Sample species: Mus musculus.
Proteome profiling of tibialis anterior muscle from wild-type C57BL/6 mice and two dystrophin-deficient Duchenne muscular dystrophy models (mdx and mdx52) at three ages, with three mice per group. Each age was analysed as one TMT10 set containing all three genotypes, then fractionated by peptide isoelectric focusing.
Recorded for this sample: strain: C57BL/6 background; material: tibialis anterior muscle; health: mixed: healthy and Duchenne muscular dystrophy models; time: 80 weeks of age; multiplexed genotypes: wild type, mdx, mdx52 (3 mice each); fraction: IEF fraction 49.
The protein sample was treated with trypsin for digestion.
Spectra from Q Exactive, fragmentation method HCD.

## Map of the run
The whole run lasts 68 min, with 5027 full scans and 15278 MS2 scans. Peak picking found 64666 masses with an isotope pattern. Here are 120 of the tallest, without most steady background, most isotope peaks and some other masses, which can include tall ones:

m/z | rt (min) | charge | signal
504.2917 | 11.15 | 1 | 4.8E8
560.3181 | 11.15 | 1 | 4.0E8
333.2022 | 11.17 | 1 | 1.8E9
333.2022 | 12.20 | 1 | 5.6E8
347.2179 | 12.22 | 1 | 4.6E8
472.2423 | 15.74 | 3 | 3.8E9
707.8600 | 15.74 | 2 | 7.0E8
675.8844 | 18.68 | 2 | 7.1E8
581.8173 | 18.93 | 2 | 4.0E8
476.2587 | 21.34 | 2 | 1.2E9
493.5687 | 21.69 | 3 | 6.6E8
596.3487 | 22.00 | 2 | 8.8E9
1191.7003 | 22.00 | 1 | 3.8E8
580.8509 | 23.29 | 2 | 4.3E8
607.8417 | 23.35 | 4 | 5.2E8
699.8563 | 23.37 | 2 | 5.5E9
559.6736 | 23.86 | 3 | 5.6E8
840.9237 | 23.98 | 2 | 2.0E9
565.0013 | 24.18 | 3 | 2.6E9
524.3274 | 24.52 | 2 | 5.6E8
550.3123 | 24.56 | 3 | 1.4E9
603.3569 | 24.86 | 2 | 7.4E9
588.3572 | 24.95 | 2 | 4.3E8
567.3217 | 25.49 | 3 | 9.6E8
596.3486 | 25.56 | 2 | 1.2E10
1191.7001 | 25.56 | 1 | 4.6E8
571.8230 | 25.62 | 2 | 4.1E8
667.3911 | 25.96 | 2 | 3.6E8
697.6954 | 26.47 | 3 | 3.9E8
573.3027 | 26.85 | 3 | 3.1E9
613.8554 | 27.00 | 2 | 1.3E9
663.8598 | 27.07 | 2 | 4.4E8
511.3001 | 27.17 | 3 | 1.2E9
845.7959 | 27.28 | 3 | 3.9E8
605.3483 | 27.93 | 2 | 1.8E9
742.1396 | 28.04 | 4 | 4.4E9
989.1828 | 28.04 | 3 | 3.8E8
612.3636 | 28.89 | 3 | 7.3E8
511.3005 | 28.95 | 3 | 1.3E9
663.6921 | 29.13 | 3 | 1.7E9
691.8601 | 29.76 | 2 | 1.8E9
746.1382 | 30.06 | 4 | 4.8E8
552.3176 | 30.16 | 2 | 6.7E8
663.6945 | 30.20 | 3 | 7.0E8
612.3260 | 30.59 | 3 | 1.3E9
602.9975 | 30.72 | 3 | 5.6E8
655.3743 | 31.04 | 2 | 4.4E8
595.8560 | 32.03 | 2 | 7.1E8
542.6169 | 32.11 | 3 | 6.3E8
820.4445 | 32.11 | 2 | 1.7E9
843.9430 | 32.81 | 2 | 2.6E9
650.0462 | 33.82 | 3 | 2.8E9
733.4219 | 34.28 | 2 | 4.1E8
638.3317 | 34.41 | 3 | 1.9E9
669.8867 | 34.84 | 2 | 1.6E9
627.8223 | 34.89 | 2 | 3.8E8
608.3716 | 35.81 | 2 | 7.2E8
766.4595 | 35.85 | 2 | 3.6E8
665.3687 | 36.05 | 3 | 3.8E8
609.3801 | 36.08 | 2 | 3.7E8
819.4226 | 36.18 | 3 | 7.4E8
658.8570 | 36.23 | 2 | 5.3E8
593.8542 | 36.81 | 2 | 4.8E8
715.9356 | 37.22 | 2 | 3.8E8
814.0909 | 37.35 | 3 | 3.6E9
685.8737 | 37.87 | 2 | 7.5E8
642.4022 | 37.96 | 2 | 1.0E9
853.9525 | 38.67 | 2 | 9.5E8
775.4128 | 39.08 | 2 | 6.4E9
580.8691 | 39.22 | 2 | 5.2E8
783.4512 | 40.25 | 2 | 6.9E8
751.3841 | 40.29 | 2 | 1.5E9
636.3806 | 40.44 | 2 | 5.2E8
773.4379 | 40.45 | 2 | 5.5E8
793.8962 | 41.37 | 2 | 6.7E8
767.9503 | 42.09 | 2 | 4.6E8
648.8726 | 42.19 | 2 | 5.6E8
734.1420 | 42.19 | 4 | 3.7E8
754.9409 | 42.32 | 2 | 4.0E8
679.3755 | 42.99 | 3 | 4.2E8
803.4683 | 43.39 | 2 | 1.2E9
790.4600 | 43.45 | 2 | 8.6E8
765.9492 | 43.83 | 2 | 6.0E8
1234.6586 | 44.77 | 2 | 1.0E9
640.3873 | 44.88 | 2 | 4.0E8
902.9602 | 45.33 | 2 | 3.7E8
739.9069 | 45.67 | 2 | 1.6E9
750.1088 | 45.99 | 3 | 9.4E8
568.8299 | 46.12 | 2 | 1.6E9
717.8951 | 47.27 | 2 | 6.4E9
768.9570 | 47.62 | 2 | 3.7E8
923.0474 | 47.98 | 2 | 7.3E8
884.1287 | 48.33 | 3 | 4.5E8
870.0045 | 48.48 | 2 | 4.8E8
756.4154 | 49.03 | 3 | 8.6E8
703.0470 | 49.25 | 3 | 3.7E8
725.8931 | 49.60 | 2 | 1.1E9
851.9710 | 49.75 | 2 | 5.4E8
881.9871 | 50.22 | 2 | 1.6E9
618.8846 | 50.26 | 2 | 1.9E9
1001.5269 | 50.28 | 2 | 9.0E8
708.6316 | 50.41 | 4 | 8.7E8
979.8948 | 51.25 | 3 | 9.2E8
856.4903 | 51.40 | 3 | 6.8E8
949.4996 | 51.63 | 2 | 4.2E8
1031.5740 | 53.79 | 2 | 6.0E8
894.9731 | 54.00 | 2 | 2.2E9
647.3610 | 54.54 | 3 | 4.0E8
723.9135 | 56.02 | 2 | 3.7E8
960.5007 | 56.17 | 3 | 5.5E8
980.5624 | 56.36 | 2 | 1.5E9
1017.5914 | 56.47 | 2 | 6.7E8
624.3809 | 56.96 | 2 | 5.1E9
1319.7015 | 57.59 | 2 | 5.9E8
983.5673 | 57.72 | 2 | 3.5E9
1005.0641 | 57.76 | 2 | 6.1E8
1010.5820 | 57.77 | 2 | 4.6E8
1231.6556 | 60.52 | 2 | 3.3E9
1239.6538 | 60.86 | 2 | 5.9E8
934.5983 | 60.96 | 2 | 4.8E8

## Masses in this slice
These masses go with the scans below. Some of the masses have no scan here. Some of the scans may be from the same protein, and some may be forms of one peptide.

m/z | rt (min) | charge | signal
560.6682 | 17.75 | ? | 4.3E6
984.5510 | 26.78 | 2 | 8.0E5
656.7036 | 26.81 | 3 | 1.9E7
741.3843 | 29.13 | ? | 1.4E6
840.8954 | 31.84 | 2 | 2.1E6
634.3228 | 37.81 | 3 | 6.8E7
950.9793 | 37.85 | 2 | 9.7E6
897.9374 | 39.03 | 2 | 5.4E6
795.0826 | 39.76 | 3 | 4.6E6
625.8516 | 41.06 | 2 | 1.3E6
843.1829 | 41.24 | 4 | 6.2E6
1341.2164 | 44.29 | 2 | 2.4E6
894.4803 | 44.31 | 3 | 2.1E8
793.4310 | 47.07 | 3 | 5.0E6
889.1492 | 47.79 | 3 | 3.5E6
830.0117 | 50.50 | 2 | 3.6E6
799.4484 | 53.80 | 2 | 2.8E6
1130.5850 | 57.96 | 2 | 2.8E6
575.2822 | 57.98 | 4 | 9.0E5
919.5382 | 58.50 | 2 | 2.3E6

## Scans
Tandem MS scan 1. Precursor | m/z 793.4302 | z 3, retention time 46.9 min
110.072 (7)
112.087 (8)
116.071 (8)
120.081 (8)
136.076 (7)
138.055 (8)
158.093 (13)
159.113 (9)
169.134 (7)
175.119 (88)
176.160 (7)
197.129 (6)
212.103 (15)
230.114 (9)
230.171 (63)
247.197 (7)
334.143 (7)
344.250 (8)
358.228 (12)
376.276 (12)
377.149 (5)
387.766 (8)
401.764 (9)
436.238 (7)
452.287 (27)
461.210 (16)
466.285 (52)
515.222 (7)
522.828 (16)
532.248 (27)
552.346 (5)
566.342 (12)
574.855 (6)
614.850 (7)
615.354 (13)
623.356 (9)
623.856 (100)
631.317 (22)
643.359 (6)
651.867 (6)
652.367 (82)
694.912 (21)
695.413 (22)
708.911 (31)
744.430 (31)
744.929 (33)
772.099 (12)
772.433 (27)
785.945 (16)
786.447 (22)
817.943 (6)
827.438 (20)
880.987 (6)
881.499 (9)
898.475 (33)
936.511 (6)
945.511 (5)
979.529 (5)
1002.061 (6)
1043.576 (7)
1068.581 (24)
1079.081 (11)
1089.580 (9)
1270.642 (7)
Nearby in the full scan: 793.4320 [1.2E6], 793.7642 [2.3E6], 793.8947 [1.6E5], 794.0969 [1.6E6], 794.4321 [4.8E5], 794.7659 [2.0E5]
Annotation: 175.119 y1 +R, 461.210 y4 +GND, 532.248 y5 +A, 631.317 y6 +V, 358.228 b1 +[+229.1629]-Q, 401.764 b3²⁺ +K[+229.1629]S, 466.285 b4²⁺ +E, 522.828 b5²⁺ +L, 566.342 b6²⁺ +S, 623.856 b7²⁺ +D, 652.367 b8²⁺ +G, 708.911 b9²⁺ +I, 744.430 b10²⁺ +A, 817.943 b11²⁺ +M[+15.9949], 158.093 y1-NH3, 515.222 y5-NH3, 827.438 y8-CH4SO, 898.475 y9-CH4SO, 1068.581 y11-CH4SO, 1270.642 y13-CH4SO, 614.850 b7-H2O²⁺, 643.359 b8-H2O²⁺, 979.529 b15-NH3²⁺, 772.099 parent-CH4SO³⁺, 112.087 immonium R-NH3, 230.171 tag ion, 744.929 b10²⁺ 13C, 772.433 parent-CH4SO³⁺ 13C
Ranked matches:
1. [+229.1629]-QK[+229.1629]SELSDGIAM[+15.9949]LVAGNDR [very high]

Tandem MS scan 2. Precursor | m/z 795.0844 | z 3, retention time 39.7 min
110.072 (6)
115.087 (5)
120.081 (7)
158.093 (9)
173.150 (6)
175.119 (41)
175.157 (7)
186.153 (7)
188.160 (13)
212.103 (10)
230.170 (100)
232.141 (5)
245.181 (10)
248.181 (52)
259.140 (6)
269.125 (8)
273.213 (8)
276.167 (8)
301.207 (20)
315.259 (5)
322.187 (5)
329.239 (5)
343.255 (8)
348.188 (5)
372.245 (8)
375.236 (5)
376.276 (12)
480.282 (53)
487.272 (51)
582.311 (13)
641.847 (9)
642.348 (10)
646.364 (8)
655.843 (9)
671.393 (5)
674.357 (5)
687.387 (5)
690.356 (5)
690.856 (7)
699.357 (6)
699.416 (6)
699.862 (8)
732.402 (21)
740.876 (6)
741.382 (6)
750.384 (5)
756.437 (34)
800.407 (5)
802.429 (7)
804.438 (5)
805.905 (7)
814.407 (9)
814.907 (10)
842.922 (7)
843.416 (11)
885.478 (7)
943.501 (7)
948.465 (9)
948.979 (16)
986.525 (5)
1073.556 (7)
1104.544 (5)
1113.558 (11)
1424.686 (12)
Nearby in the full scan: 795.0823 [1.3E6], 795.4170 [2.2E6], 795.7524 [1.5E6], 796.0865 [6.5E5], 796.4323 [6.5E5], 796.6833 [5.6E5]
Annotation: 175.119 y1 +R, 276.167 y2 +T, 375.236 y3 +V, 699.416 y6 +PNL, 756.437 y7 +G, 885.478 y8 +E, 986.525 y9 +T, 1073.556 y10 +S, 1424.686 y13 +TCF, 301.207 b1 +[+229.1629]-A, 372.245 b2 +A, 487.272 b3 +D, 480.282 b5²⁺ +K[+229.1629]D, 582.311 b7²⁺ +TC, 655.843 b8²⁺ +F, 699.357 b9²⁺ +S, 814.407 b11²⁺ +TE, 842.922 b12²⁺ +G, 948.465 b14²⁺ +PN, 158.093 y1-NH3, 259.140 y2-NH3, 690.356 b9-H2O²⁺, 740.876 b10-H2O²⁺, 273.213 a1, 212.103 internal PN, 269.125 internal GPN, 120.081 immonium F, 230.170 tag ion, 690.856 b9-H2O²⁺ 13C, 699.862 b9²⁺ 13C, 741.382 b10-H2O²⁺ 13C, 814.907 b11²⁺ 13C, 843.416 b12²⁺ 13C
Ranked matches:
1. [+229.1629]-AADK[+229.1629]DTCFSTEGPNLVTR [very high]

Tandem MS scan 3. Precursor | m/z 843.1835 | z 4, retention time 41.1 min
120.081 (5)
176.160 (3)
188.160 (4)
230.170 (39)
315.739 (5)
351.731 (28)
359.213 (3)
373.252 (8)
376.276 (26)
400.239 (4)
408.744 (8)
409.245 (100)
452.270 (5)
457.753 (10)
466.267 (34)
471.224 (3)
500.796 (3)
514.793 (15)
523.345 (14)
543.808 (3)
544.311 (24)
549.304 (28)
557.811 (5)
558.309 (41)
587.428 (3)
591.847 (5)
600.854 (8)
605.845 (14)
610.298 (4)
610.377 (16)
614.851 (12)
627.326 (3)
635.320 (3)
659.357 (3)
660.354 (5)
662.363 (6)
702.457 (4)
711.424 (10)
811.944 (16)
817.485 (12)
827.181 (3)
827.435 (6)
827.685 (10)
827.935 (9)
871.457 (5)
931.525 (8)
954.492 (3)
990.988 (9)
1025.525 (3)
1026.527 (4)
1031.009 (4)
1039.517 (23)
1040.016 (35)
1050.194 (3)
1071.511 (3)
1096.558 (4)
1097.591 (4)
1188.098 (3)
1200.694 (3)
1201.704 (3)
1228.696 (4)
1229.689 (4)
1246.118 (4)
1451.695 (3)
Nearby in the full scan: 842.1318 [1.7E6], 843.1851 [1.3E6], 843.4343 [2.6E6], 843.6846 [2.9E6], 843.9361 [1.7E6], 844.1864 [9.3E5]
Annotation: 376.276 y1 +K[+229.1629], 523.345 y2 +F, 610.377 y3 +S, 711.424 y4 +T, 871.457 y5 +C[+57.0215], 1071.511 y16²⁺, 587.428 b1 +[+229.1629]-K[+229.1629], 702.457 b2 +D, 351.731 b2²⁺, 817.485 b3 +D, 409.245 b3²⁺, 931.525 b4 +N, 466.267 b4²⁺, 514.793 b5²⁺ +P, 558.309 b6²⁺ +S, 1228.696 b7 +L, 614.851 b7²⁺, 954.492 y6-CH4SO, 1025.525 y7-CH4SO, 1039.517 y16-CH4SO²⁺, 400.239 b3-H2O²⁺, 457.753 b4-NH3²⁺, 1097.591 b6-H2O, 549.304 b6-H2O²⁺, 605.845 b7-H2O²⁺, 1200.694 a7, 827.181 parent-CH4SO⁴⁺, 471.224 internal PPFE, 627.326 internal PPFER, 120.081 immonium F, 230.170 tag ion, 827.435 parent-CH4SO⁴⁺ 13C, 827.685 parent-CH4SO⁴⁺ 13C2, 827.935 parent-CH4SO⁴⁺ 13C3, 1026.527 y7-CH4SO 13C, 1040.016 y16-CH4SO²⁺ 13C, 1201.704 a7 13C, 1229.689 b7 13C
Ranked matches:
1. [+229.1629]-K[+229.1629]DDNPSLPPFERPEAEAM[+15.9949]C[+57.0215]TSFK[+229.1629] [moderate]
2. [+229.1629]-K[+229.1629]DDNPSLPPFERP[+15.9949]EAEAMC[+57.0215]TSFK[+229.1629] [very low]
3. [+229.1629]-K[+229.1629]DDNPSLP[+15.9949]PFERPEAEAMC[+57.0215]TSFK[+229.1629] [very low]
4. [+229.1629]-K[+229.1629]DDNPSLPP[+15.9949]FERPEAEAMC[+57.0215]TSFK[+229.1629] [very low]

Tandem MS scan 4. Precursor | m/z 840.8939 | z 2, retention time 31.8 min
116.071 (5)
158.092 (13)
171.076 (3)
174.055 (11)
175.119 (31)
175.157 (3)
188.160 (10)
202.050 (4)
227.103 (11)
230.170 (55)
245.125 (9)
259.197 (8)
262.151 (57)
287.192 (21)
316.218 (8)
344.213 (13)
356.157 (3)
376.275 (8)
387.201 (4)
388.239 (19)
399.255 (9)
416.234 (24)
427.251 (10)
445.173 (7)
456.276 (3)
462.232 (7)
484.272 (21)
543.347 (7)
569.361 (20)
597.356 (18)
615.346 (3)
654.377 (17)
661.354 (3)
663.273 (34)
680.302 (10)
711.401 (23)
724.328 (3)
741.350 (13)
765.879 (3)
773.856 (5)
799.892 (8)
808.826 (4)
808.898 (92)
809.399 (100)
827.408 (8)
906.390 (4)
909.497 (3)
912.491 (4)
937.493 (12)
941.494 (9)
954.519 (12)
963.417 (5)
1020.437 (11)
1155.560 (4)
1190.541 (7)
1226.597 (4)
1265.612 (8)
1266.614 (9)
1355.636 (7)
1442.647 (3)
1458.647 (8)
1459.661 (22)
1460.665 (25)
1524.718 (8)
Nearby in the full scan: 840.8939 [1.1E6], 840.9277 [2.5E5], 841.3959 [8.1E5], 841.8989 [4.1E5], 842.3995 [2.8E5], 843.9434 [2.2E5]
Annotation: 175.119 y1 +R, 262.151 y2 +S, 462.232 y4 +AE, 680.302 y5 +W[+31.9898], 906.390 y7 +PE, 963.417 y8 +G, 1020.437 y9 +G, 1190.541 y11 +GL, 287.192 b1 +[+229.1629]-G, 344.213 b2 +G, 661.354 b5 +M[+15.9949]GL, 158.092 y1-NH3, 245.125 y2-NH3, 663.273 y5-NH3, 427.251 b3-CH4SO, 484.272 b4-CH4SO, 597.356 b5-CH4SO, 654.377 b6-CH4SO, 711.401 b7-CH4SO, 937.493 b9-CH4SO, 1155.560 b10-CH4SO, 1226.597 b11-CH4SO, 1355.636 b12-CH4SO, 259.197 a1, 316.218 a2, 808.898 parent-CH4SO²⁺, 445.173 internal PEW[+31.9898], 230.170 tag ion, 809.399 parent-CH4SO²⁺ 13C
Ranked matches:
1. [+229.1629]-GGM[+15.9949]GLGGPEW[+31.9898]AESR [high]

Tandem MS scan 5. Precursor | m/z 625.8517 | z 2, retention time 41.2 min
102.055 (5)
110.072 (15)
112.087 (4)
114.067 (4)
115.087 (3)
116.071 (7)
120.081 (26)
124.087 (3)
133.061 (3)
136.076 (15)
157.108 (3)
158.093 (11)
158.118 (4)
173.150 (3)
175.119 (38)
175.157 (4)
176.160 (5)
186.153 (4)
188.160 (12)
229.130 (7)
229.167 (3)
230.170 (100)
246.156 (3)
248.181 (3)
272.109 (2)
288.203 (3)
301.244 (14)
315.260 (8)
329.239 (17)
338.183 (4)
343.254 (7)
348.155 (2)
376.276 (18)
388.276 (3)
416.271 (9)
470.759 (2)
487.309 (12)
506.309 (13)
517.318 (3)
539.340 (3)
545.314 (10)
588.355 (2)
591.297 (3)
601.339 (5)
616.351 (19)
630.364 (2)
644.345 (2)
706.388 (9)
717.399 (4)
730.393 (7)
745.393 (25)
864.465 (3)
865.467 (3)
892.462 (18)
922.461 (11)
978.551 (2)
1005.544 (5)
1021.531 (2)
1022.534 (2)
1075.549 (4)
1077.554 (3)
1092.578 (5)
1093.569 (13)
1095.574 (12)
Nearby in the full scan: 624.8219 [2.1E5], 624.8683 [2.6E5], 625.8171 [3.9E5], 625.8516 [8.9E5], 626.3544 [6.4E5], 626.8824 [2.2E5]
Annotation: 175.119 y1 +R, 246.156 y2 +A, 506.309 y4 +FL, 706.388 y6 +AE, 922.461 y8 +SE, 329.239 b1 +[+229.1629]-V, 416.271 b2 +S, 545.314 b3 +E, 616.351 b4 +A, 745.393 b5 +E, 892.462 b6 +F, 1005.544 b7 +L, 157.108 y1-H2O, 158.093 y1-NH3, 229.130 y2-NH3, 301.244 a1, 388.276 a2, 517.318 a3, 588.355 a4, 717.399 a5, 864.465 a6, 348.155 internal AEF, 102.055 immonium E, 112.087 immonium R-NH3, 120.081 immonium F, 230.170 tag ion, 865.467 a6 13C
Ranked matches:
1. [+229.1629]-VSEAEFLAR [very high]

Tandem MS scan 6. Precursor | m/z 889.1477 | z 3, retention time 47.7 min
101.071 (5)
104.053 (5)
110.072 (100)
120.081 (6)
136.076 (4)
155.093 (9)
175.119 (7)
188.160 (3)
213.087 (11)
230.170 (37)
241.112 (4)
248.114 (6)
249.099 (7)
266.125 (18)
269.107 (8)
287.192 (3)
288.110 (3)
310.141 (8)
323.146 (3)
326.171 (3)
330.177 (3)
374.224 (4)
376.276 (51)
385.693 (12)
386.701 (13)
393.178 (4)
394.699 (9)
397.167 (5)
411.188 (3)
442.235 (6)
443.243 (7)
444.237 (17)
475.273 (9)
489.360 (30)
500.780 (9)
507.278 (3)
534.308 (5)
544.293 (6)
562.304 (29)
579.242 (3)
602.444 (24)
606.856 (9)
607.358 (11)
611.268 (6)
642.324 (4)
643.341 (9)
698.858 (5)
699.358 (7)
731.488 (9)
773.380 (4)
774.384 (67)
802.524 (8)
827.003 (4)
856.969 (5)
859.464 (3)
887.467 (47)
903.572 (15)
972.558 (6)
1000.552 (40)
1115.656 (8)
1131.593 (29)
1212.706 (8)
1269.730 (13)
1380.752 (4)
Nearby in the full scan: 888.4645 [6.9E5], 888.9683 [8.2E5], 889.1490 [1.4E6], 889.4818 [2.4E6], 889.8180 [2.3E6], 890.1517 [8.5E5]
Annotation: 376.276 y1 +K[+229.1629], 489.360 y2 +I, 602.444 y3 +I, 731.488 y4 +E, 802.524 y5 +A, 903.572 y6 +T, 1115.656 y8 +PD, 1212.706 y9 +P, 606.856 y9²⁺, 1269.730 y10 +G, 287.192 b1 +[+229.1629]-G, 374.224 b2 +S, 475.273 b3 +T, 562.304 b4 +S, 774.384 b6 +PD, 887.467 b7 +L, 1000.552 b8 +L, 1131.593 b9 +M, 698.858 b11²⁺ +HQ, 1380.752 y11-NH3, 544.293 b4-H2O, 534.308 a4, 972.558 a8, 213.087 internal PD, 241.112 internal MH-CO, 266.125 internal HQ, 269.107 internal MH, 310.141 internal PPD, 323.146 internal HQG, 326.171 internal PDL, 397.167 internal MHQ, 411.188 internal PPDT, 611.268 internal PPDTAE, 101.071 immonium Q, 104.053 immonium M, 110.072 immonium H, 230.170 tag ion, 607.358 y9²⁺ 13C, 699.358 b11²⁺ 13C
Ranked matches:
1. [+229.1629]-GSTSPDLLMHQGPPDTAEIIK[+229.1629] [very high]

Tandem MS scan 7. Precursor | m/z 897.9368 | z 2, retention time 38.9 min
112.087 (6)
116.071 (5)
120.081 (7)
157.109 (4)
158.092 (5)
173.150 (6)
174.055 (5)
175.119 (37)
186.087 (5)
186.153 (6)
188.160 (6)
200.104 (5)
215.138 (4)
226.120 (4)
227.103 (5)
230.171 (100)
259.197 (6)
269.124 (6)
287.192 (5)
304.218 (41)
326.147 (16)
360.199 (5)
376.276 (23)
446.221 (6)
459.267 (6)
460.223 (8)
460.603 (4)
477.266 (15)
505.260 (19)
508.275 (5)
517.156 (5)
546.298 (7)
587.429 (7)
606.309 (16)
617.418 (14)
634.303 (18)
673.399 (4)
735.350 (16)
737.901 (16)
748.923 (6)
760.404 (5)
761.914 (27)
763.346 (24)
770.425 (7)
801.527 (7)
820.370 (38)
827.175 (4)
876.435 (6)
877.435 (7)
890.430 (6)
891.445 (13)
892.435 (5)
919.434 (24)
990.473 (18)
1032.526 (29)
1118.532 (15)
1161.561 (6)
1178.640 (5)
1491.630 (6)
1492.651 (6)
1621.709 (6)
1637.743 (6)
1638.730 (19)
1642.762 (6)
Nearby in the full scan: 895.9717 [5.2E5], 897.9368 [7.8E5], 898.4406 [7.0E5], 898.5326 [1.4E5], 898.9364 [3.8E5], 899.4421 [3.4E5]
Annotation: 175.119 y1 +R, 360.199 y3 +GQ, 459.267 y4 +V, 546.298 y5 +S, 876.435 y8 +AQM, 1032.526 y10 +GV, 1161.561 y11 +E, 287.192 b1 +[+229.1629]-G, 505.260 b2 +W[+31.9898], 634.303 b3 +E, 763.346 b4 +E, 820.370 b5 +G, 919.434 b6 +V, 990.473 b7 +A, 1118.532 b8 +Q, 157.109 y1-H2O, 158.092 y1-NH3, 259.197 a1, 477.266 a2, 606.309 a3, 735.350 a4, 891.445 a6, 112.087 immonium R-NH3, 230.171 tag ion, 877.435 y8 13C
Ranked matches:
1. [+229.1629]-GW[+31.9898]EEGVAQMSVGQR [high]

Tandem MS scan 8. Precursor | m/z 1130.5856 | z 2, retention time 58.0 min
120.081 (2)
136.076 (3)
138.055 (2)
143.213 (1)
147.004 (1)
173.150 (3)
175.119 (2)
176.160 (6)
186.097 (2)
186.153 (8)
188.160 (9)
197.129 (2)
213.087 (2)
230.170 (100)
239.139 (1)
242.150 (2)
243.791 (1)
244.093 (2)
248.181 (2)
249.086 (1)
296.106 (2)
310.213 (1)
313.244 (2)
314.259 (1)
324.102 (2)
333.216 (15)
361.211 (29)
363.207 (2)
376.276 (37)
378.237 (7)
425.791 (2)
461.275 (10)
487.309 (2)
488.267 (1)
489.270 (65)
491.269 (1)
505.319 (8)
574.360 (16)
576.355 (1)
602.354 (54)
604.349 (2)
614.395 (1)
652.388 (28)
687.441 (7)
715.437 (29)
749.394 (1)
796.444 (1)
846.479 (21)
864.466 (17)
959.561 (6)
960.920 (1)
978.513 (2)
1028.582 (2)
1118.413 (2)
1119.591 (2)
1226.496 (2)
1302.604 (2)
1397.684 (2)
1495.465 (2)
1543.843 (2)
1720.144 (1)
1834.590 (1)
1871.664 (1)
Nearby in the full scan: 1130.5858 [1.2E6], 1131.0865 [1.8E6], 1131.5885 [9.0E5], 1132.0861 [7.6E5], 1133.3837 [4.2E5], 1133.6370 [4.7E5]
Annotation: 376.276 y1 +K[+229.1629], 505.319 y2 +E, 652.388 y3 +F, 864.466 y5 +PD, 978.513 y6 +N, 361.211 b1 +[+229.1629]-M, 489.270 b2 +Q, 602.354 b3 +L, 715.437 b4 +I, 846.479 b5 +M, 959.561 b6 +L, 1119.591 b7 +C[+57.0215], 487.309 y2-H2O, 333.216 a1, 461.275 a2, 574.360 a3, 687.441 a4, 213.087 internal PD, 242.150 internal QL, 296.106 internal C[+57.0215]Y-CO, 324.102 internal C[+57.0215]Y, 120.081 immonium F, 136.076 immonium Y, 230.170 tag ion
Ranked matches:
1. [+229.1629]-MQLIMLC[+57.0215]YNPDFEK[+229.1629] [very high]

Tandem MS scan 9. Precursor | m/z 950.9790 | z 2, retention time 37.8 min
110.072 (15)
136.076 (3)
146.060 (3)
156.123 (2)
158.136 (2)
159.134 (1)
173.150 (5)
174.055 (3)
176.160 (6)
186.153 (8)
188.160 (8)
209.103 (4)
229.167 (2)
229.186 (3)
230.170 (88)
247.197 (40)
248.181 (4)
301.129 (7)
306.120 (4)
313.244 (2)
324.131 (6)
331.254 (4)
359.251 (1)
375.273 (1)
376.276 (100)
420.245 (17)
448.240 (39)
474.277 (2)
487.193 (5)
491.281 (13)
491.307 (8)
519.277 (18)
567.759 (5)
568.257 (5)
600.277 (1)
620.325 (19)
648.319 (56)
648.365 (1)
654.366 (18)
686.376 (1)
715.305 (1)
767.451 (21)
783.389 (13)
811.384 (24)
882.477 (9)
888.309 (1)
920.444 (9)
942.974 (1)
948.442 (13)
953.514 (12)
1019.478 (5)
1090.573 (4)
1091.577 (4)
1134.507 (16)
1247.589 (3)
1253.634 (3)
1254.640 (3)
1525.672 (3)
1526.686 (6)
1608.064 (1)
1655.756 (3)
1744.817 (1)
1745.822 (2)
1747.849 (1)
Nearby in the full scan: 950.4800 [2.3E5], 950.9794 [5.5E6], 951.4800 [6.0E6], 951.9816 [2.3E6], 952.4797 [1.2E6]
Annotation: 376.276 y1 +K[+229.1629], 491.307 y2 +D, 654.366 y3 +Y, 767.451 y4 +I, 882.477 y5 +D, 953.514 y6 +A, 1090.573 y7 +H, 1253.634 y8 +Y, 448.240 b1 +[+229.1629]-W[+31.9898], 519.277 b2 +A, 648.319 b3 +E, 811.384 b4 +Y, 948.442 b5 +H, 1019.478 b6 +A, 1134.507 b7 +D, 567.759 b7²⁺, 1247.589 b8 +I, 1525.672 b10 +YD, 359.251 y1-NH3, 474.277 y2-NH3, 420.245 a1, 491.281 a2, 620.325 a3, 783.389 a4, 920.444 a5, 209.103 internal HA, 301.129 internal YH, 324.131 internal HAD, 487.193 internal YHAD, 110.072 immonium H, 136.076 immonium Y, 230.170 tag ion, 568.257 b7²⁺ 13C, 1091.577 y7 13C, 1254.640 y8 13C
Ranked matches:
1. [+229.1629]-W[+31.9898]AEYHADIYDK[+229.1629] [high]

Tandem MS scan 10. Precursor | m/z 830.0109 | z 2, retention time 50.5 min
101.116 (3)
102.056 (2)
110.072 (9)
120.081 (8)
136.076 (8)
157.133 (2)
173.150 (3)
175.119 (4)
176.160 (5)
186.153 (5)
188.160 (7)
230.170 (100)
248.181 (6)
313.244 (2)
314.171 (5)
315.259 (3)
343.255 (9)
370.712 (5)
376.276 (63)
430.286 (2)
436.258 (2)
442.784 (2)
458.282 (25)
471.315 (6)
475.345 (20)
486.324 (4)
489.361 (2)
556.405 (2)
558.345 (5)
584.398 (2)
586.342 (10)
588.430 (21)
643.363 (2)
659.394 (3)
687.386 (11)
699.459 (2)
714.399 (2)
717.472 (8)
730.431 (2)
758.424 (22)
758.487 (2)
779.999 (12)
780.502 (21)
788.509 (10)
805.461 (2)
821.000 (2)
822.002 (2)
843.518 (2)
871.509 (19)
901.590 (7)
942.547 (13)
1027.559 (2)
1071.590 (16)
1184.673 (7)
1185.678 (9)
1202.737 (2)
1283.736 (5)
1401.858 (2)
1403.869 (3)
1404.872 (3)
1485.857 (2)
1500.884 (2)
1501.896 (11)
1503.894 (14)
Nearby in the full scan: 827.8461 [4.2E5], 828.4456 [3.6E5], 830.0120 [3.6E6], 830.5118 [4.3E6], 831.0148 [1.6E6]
Annotation: 376.276 y1 +K[+229.1629], 475.345 y2 +V, 588.430 y3 +L, 717.472 y4 +E, 788.509 y5 +A, 901.590 y6 +L, 458.282 b1 +[+229.1629]-K[+100.0160], 586.342 b2 +Q, 687.386 b3 +T, 758.424 b4 +A, 871.509 b5 +L, 436.258 b5²⁺, 942.547 b6 +A, 1071.590 b7 +E, 1184.673 b8 +L, 1283.736 b9 +V, 699.459 y4-H2O, 442.784 y6-NH3²⁺, 430.286 a1, 558.345 a2, 659.394 a3, 730.431 a4, 843.518 a5, 821.000 parent-H2O²⁺, 314.171 internal LAE, 102.056 immonium E, 230.170 tag ion, 1185.678 b8 13C
Ranked matches:
1. [+229.1629]-K[+100.0160]QTALAELVK[+229.1629] [high]

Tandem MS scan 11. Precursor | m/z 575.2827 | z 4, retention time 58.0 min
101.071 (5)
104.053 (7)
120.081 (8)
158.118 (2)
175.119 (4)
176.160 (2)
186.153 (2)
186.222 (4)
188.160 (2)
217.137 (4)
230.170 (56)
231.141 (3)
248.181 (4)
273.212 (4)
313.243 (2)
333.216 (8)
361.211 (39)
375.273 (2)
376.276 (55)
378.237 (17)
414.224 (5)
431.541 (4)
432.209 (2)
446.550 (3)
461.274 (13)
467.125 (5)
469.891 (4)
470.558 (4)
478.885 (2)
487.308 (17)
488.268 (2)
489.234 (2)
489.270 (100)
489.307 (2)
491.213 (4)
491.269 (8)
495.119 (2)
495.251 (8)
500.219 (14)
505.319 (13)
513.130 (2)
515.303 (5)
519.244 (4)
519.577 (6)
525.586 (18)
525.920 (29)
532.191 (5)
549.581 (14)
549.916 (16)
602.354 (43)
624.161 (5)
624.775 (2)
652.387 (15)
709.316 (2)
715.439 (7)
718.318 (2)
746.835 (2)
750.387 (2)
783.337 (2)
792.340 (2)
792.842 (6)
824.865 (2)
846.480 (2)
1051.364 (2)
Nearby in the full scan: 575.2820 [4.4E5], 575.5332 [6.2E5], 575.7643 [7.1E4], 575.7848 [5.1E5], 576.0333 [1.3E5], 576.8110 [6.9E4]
Against scan 8, this peptide measures about 37.95 Da heavier. Recurring here: scan 8's b1, b2, b3, b4, b5, y1, y2 and y3.
Annotation: 376.276 y1 +K[+229.1629], 505.319 y2 +E, 652.387 y3 +F, 792.340 y10²⁺, 361.211 b1 +[+229.1629]-M, 489.270 b2 +Q, 602.354 b3 +L, 715.439 b4 +I, 846.480 b5 +M, 487.308 y2-H2O, 500.219 y6-NH3²⁺, 783.337 y10-H2O²⁺, 333.216 a1, 461.274 a2, 101.071 immonium Q, 104.053 immonium M, 120.081 immonium F, 230.170 tag ion
Ranked matches:
1. [+229.1629]-MQLIMLC[+57.0215]YNPDFEK[+229.1629] plus a calcium ion in place of two protons (+37.947 Da), site not determined [high]

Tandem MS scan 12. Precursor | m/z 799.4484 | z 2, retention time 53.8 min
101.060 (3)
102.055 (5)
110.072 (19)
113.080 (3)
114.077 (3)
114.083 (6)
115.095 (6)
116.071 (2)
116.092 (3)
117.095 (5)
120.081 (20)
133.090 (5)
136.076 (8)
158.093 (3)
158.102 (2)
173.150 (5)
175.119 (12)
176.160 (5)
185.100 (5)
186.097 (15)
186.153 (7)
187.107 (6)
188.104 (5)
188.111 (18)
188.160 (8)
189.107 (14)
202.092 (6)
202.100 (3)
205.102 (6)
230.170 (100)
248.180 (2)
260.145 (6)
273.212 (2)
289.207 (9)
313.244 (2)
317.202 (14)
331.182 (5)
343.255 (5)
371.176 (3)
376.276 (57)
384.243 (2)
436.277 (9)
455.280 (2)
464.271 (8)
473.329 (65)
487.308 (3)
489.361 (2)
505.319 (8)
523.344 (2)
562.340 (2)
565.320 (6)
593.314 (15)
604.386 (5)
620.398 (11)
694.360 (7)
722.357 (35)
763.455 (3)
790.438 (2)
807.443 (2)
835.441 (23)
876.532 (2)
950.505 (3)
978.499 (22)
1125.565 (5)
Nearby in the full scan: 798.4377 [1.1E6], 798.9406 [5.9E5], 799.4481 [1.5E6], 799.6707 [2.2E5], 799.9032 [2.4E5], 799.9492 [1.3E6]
Annotation: 376.276 y1 +K[+229.1629], 473.329 y2 +P, 620.398 y3 +F, 763.455 y4 +E[+14.0157], 876.532 y5 +L, 317.202 b1 +[+229.1629]-S, 464.271 b2 +F, 593.314 b3 +E, 722.357 b4 +E, 835.441 b5 +L, 978.499 b6 +E[+14.0157], 1125.565 b7 +F, 289.207 a1, 436.277 a2, 565.320 a3, 694.360 a4, 807.443 a5, 950.505 a6, 790.438 parent-H2O²⁺, 102.055 immonium E, 120.081 immonium F, 230.170 tag ion
Ranked matches:
1. [+229.1629]-SFEELE[+14.0157]FPK[+229.1629] [high]

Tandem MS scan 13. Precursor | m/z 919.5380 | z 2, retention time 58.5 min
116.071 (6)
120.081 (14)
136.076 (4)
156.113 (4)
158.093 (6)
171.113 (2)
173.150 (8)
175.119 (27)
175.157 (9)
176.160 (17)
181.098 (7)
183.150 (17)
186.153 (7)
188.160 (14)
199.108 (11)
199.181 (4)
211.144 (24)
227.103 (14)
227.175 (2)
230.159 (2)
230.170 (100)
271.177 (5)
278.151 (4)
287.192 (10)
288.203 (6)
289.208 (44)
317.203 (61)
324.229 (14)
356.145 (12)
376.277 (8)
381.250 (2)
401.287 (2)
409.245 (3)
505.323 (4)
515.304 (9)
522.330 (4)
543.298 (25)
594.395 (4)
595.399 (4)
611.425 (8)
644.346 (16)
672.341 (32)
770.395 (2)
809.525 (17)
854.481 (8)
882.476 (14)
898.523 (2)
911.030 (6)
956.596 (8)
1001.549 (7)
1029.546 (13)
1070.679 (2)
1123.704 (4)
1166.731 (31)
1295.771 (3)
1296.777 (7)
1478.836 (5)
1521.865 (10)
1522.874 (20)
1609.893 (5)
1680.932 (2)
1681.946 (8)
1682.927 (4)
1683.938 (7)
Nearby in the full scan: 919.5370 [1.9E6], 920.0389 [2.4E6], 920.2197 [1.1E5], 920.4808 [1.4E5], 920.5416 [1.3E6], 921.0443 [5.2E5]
Annotation: 175.119 y1 +R, 288.203 y2 +L, 401.287 y3 +L, 611.425 y5 +PL, 809.525 y7 +PT, 956.596 y8 +F, 1166.731 y10 +PL, 1295.771 y11 +E, 1521.865 y13 +PE, 317.203 b1 +[+229.1629]-S, 543.298 b3 +PE, 672.341 b4 +E, 882.476 b6 +PL, 1029.546 b7 +F, 158.093 y1-NH3, 271.177 y2-NH3, 594.395 y5-NH3, 289.208 a1, 515.304 a3, 644.346 a4, 854.481 a6, 1001.549 a7, 911.030 parent-NH3²⁺, 171.113 internal PT-CO, 181.098 internal PT-H2O, 183.150 internal PL-CO, 199.108 internal PT, 199.181 internal LL-CO, 211.144 internal PL, 227.103 internal PE, 227.175 internal LL, 324.229 internal PLL, 356.145 internal PEE, 409.245 internal PTPL, 522.330 internal PTPLL, 120.081 immonium F, 230.170 tag ion
Ranked matches:
1. [+229.1629]-SPEEPLFPTPLLLR [very high]

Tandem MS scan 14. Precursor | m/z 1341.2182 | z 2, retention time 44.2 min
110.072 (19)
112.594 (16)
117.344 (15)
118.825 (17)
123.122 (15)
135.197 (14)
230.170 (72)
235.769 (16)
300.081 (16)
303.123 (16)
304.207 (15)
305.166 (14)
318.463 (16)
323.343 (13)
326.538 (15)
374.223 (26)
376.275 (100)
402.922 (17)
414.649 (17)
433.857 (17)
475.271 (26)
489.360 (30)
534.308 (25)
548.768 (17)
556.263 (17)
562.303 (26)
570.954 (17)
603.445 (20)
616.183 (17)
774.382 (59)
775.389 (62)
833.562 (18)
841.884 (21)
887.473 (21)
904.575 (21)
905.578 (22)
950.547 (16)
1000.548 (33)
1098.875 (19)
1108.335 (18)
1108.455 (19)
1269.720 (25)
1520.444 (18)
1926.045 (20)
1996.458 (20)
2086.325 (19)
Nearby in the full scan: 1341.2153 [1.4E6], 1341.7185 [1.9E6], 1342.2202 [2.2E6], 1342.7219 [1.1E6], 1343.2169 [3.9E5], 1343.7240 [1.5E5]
Against scan 6, the neutral mass is about 16.00 Da heavier. Recurring here: that scan's b3, b4, b6, b7, b8, y1, y2 and y10.
Annotation: 376.275 y1 +K[+229.1629], 489.360 y2 +I, 1269.720 y10, 374.223 b2 +[+229.1629]-GS, 475.271 b3 +T, 562.303 b4 +S, 774.382 b6 +PD, 887.473 b7 +L, 1000.548 b8 +L, 534.308 a4, 110.072 immonium H, 230.170 tag ion
Ranked matches:
1. [+229.1629]-GSTSPDLLM[+15.9949]HQGPPDTAEIIK[+229.1629] [high]

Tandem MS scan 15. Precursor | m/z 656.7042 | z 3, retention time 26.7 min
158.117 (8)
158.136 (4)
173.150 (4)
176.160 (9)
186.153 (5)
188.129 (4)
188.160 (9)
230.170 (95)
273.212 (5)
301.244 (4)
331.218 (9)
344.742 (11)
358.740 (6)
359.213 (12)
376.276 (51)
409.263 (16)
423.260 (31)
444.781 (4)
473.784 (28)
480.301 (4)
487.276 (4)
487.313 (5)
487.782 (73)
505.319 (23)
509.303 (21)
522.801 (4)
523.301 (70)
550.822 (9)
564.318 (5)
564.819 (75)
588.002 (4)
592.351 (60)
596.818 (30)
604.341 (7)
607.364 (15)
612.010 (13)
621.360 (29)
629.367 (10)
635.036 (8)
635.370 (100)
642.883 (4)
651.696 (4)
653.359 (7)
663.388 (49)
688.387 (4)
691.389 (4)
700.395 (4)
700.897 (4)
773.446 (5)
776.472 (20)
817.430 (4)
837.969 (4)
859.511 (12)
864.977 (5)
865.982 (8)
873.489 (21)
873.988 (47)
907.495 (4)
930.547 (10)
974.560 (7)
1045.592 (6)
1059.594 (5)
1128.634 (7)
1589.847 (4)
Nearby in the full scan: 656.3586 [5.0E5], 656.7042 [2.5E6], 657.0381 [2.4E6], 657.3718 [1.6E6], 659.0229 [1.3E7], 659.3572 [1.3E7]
Annotation: 376.276 y1 +K[+229.1629], 505.319 y2 +E, 592.351 y3 +S, 663.388 y4 +A, 776.472 y5 +L, 359.213 b1 +[+229.1629]-E, 358.740 b2²⁺ +K[+229.1629], 423.260 b3²⁺ +E, 974.560 b4 +E, 487.782 b4²⁺, 1045.592 b5 +A, 523.301 b5²⁺, 596.818 b6²⁺ +M[+15.9949], 653.359 b7²⁺ +L, 487.313 y2-H2O, 859.511 y6-CH4SO, 930.547 y7-CH4SO, 1059.594 y8-CH4SO, 1128.634 b6-CH4SO, 331.218 a1, 635.370 parent-CH4SO³⁺, 230.170 tag ion
Ranked matches:
1. [+229.1629]-EK[+229.1629]EEAM[+15.9949]LASEK[+229.1629] [very high]

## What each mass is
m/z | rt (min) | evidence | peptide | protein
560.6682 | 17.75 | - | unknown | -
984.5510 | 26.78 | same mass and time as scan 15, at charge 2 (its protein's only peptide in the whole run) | [+229.1629]-EK[+229.1629]EEAM[+15.9949]LASEK[+229.1629] | Smtnl1 (rests on one peptide)
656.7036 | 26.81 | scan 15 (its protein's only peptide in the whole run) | [+229.1629]-EK[+229.1629]EEAM[+15.9949]LASEK[+229.1629] | Smtnl1 (rests on one peptide)
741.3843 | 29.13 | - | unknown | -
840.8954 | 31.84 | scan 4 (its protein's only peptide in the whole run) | [+229.1629]-GGM[+15.9949]GLGGPEW[+31.9898]AESR | Igfn1 (rests on one peptide)
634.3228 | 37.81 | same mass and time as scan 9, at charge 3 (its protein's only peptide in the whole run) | [+229.1629]-W[+31.9898]AEYHADIYDK[+229.1629] | Phpt1 (rests on one peptide)
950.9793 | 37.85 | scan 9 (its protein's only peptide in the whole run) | [+229.1629]-W[+31.9898]AEYHADIYDK[+229.1629] | Phpt1 (rests on one peptide)
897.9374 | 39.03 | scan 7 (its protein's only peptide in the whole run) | [+229.1629]-GW[+31.9898]EEGVAQMSVGQR | Fkbp1a (rests on one peptide)
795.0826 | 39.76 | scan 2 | [+229.1629]-AADK[+229.1629]DTCFSTEGPNLVTR | Alb
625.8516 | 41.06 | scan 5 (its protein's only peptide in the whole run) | [+229.1629]-VSEAEFLAR | Mterf4 (rests on one peptide)
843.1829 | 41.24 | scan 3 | [+229.1629]-K[+229.1629]DDNPSLPPFERPEAEAM[+15.9949]C[+57.0215]TSFK[+229.1629] (site uncertain) | Alb
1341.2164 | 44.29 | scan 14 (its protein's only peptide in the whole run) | [+229.1629]-GSTSPDLLM[+15.9949]HQGPPDTAEIIK[+229.1629] | Kgd4 (rests on one peptide)
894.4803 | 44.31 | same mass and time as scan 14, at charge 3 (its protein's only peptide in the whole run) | [+229.1629]-GSTSPDLLM[+15.9949]HQGPPDTAEIIK[+229.1629] | Kgd4 (rests on one peptide)
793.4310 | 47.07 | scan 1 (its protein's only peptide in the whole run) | [+229.1629]-QK[+229.1629]SELSDGIAM[+15.9949]LVAGNDR | Trim54 (rests on one peptide)
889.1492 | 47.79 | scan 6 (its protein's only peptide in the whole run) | [+229.1629]-GSTSPDLLMHQGPPDTAEIIK[+229.1629] | Kgd4 (rests on one peptide)
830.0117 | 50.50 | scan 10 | [+229.1629]-K[+100.0160]QTALAELVK[+229.1629] | Alb
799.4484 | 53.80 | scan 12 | [+229.1629]-SFEELE[+14.0157]FPK[+229.1629] | Phkb
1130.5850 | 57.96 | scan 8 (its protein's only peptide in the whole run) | [+229.1629]-MQLIMLC[+57.0215]YNPDFEK[+229.1629] | Gstm1 (rests on one peptide)
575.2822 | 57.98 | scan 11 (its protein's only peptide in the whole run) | [+229.1629]-MQLIMLC[+57.0215]YNPDFEK[+229.1629], carrying a calcium ion in place of two protons (+37.947 Da) at an undetermined site | Gstm1 (rests on one peptide)
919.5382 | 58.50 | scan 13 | [+229.1629]-SPEEPLFPTPLLLR | Mical3

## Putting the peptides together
- Scans 2, 3 and 10: 3 peptides of Albumin (Alb, P07724). These scans cover residues 130-152, 549-558 and 585-602 of its 608 residues.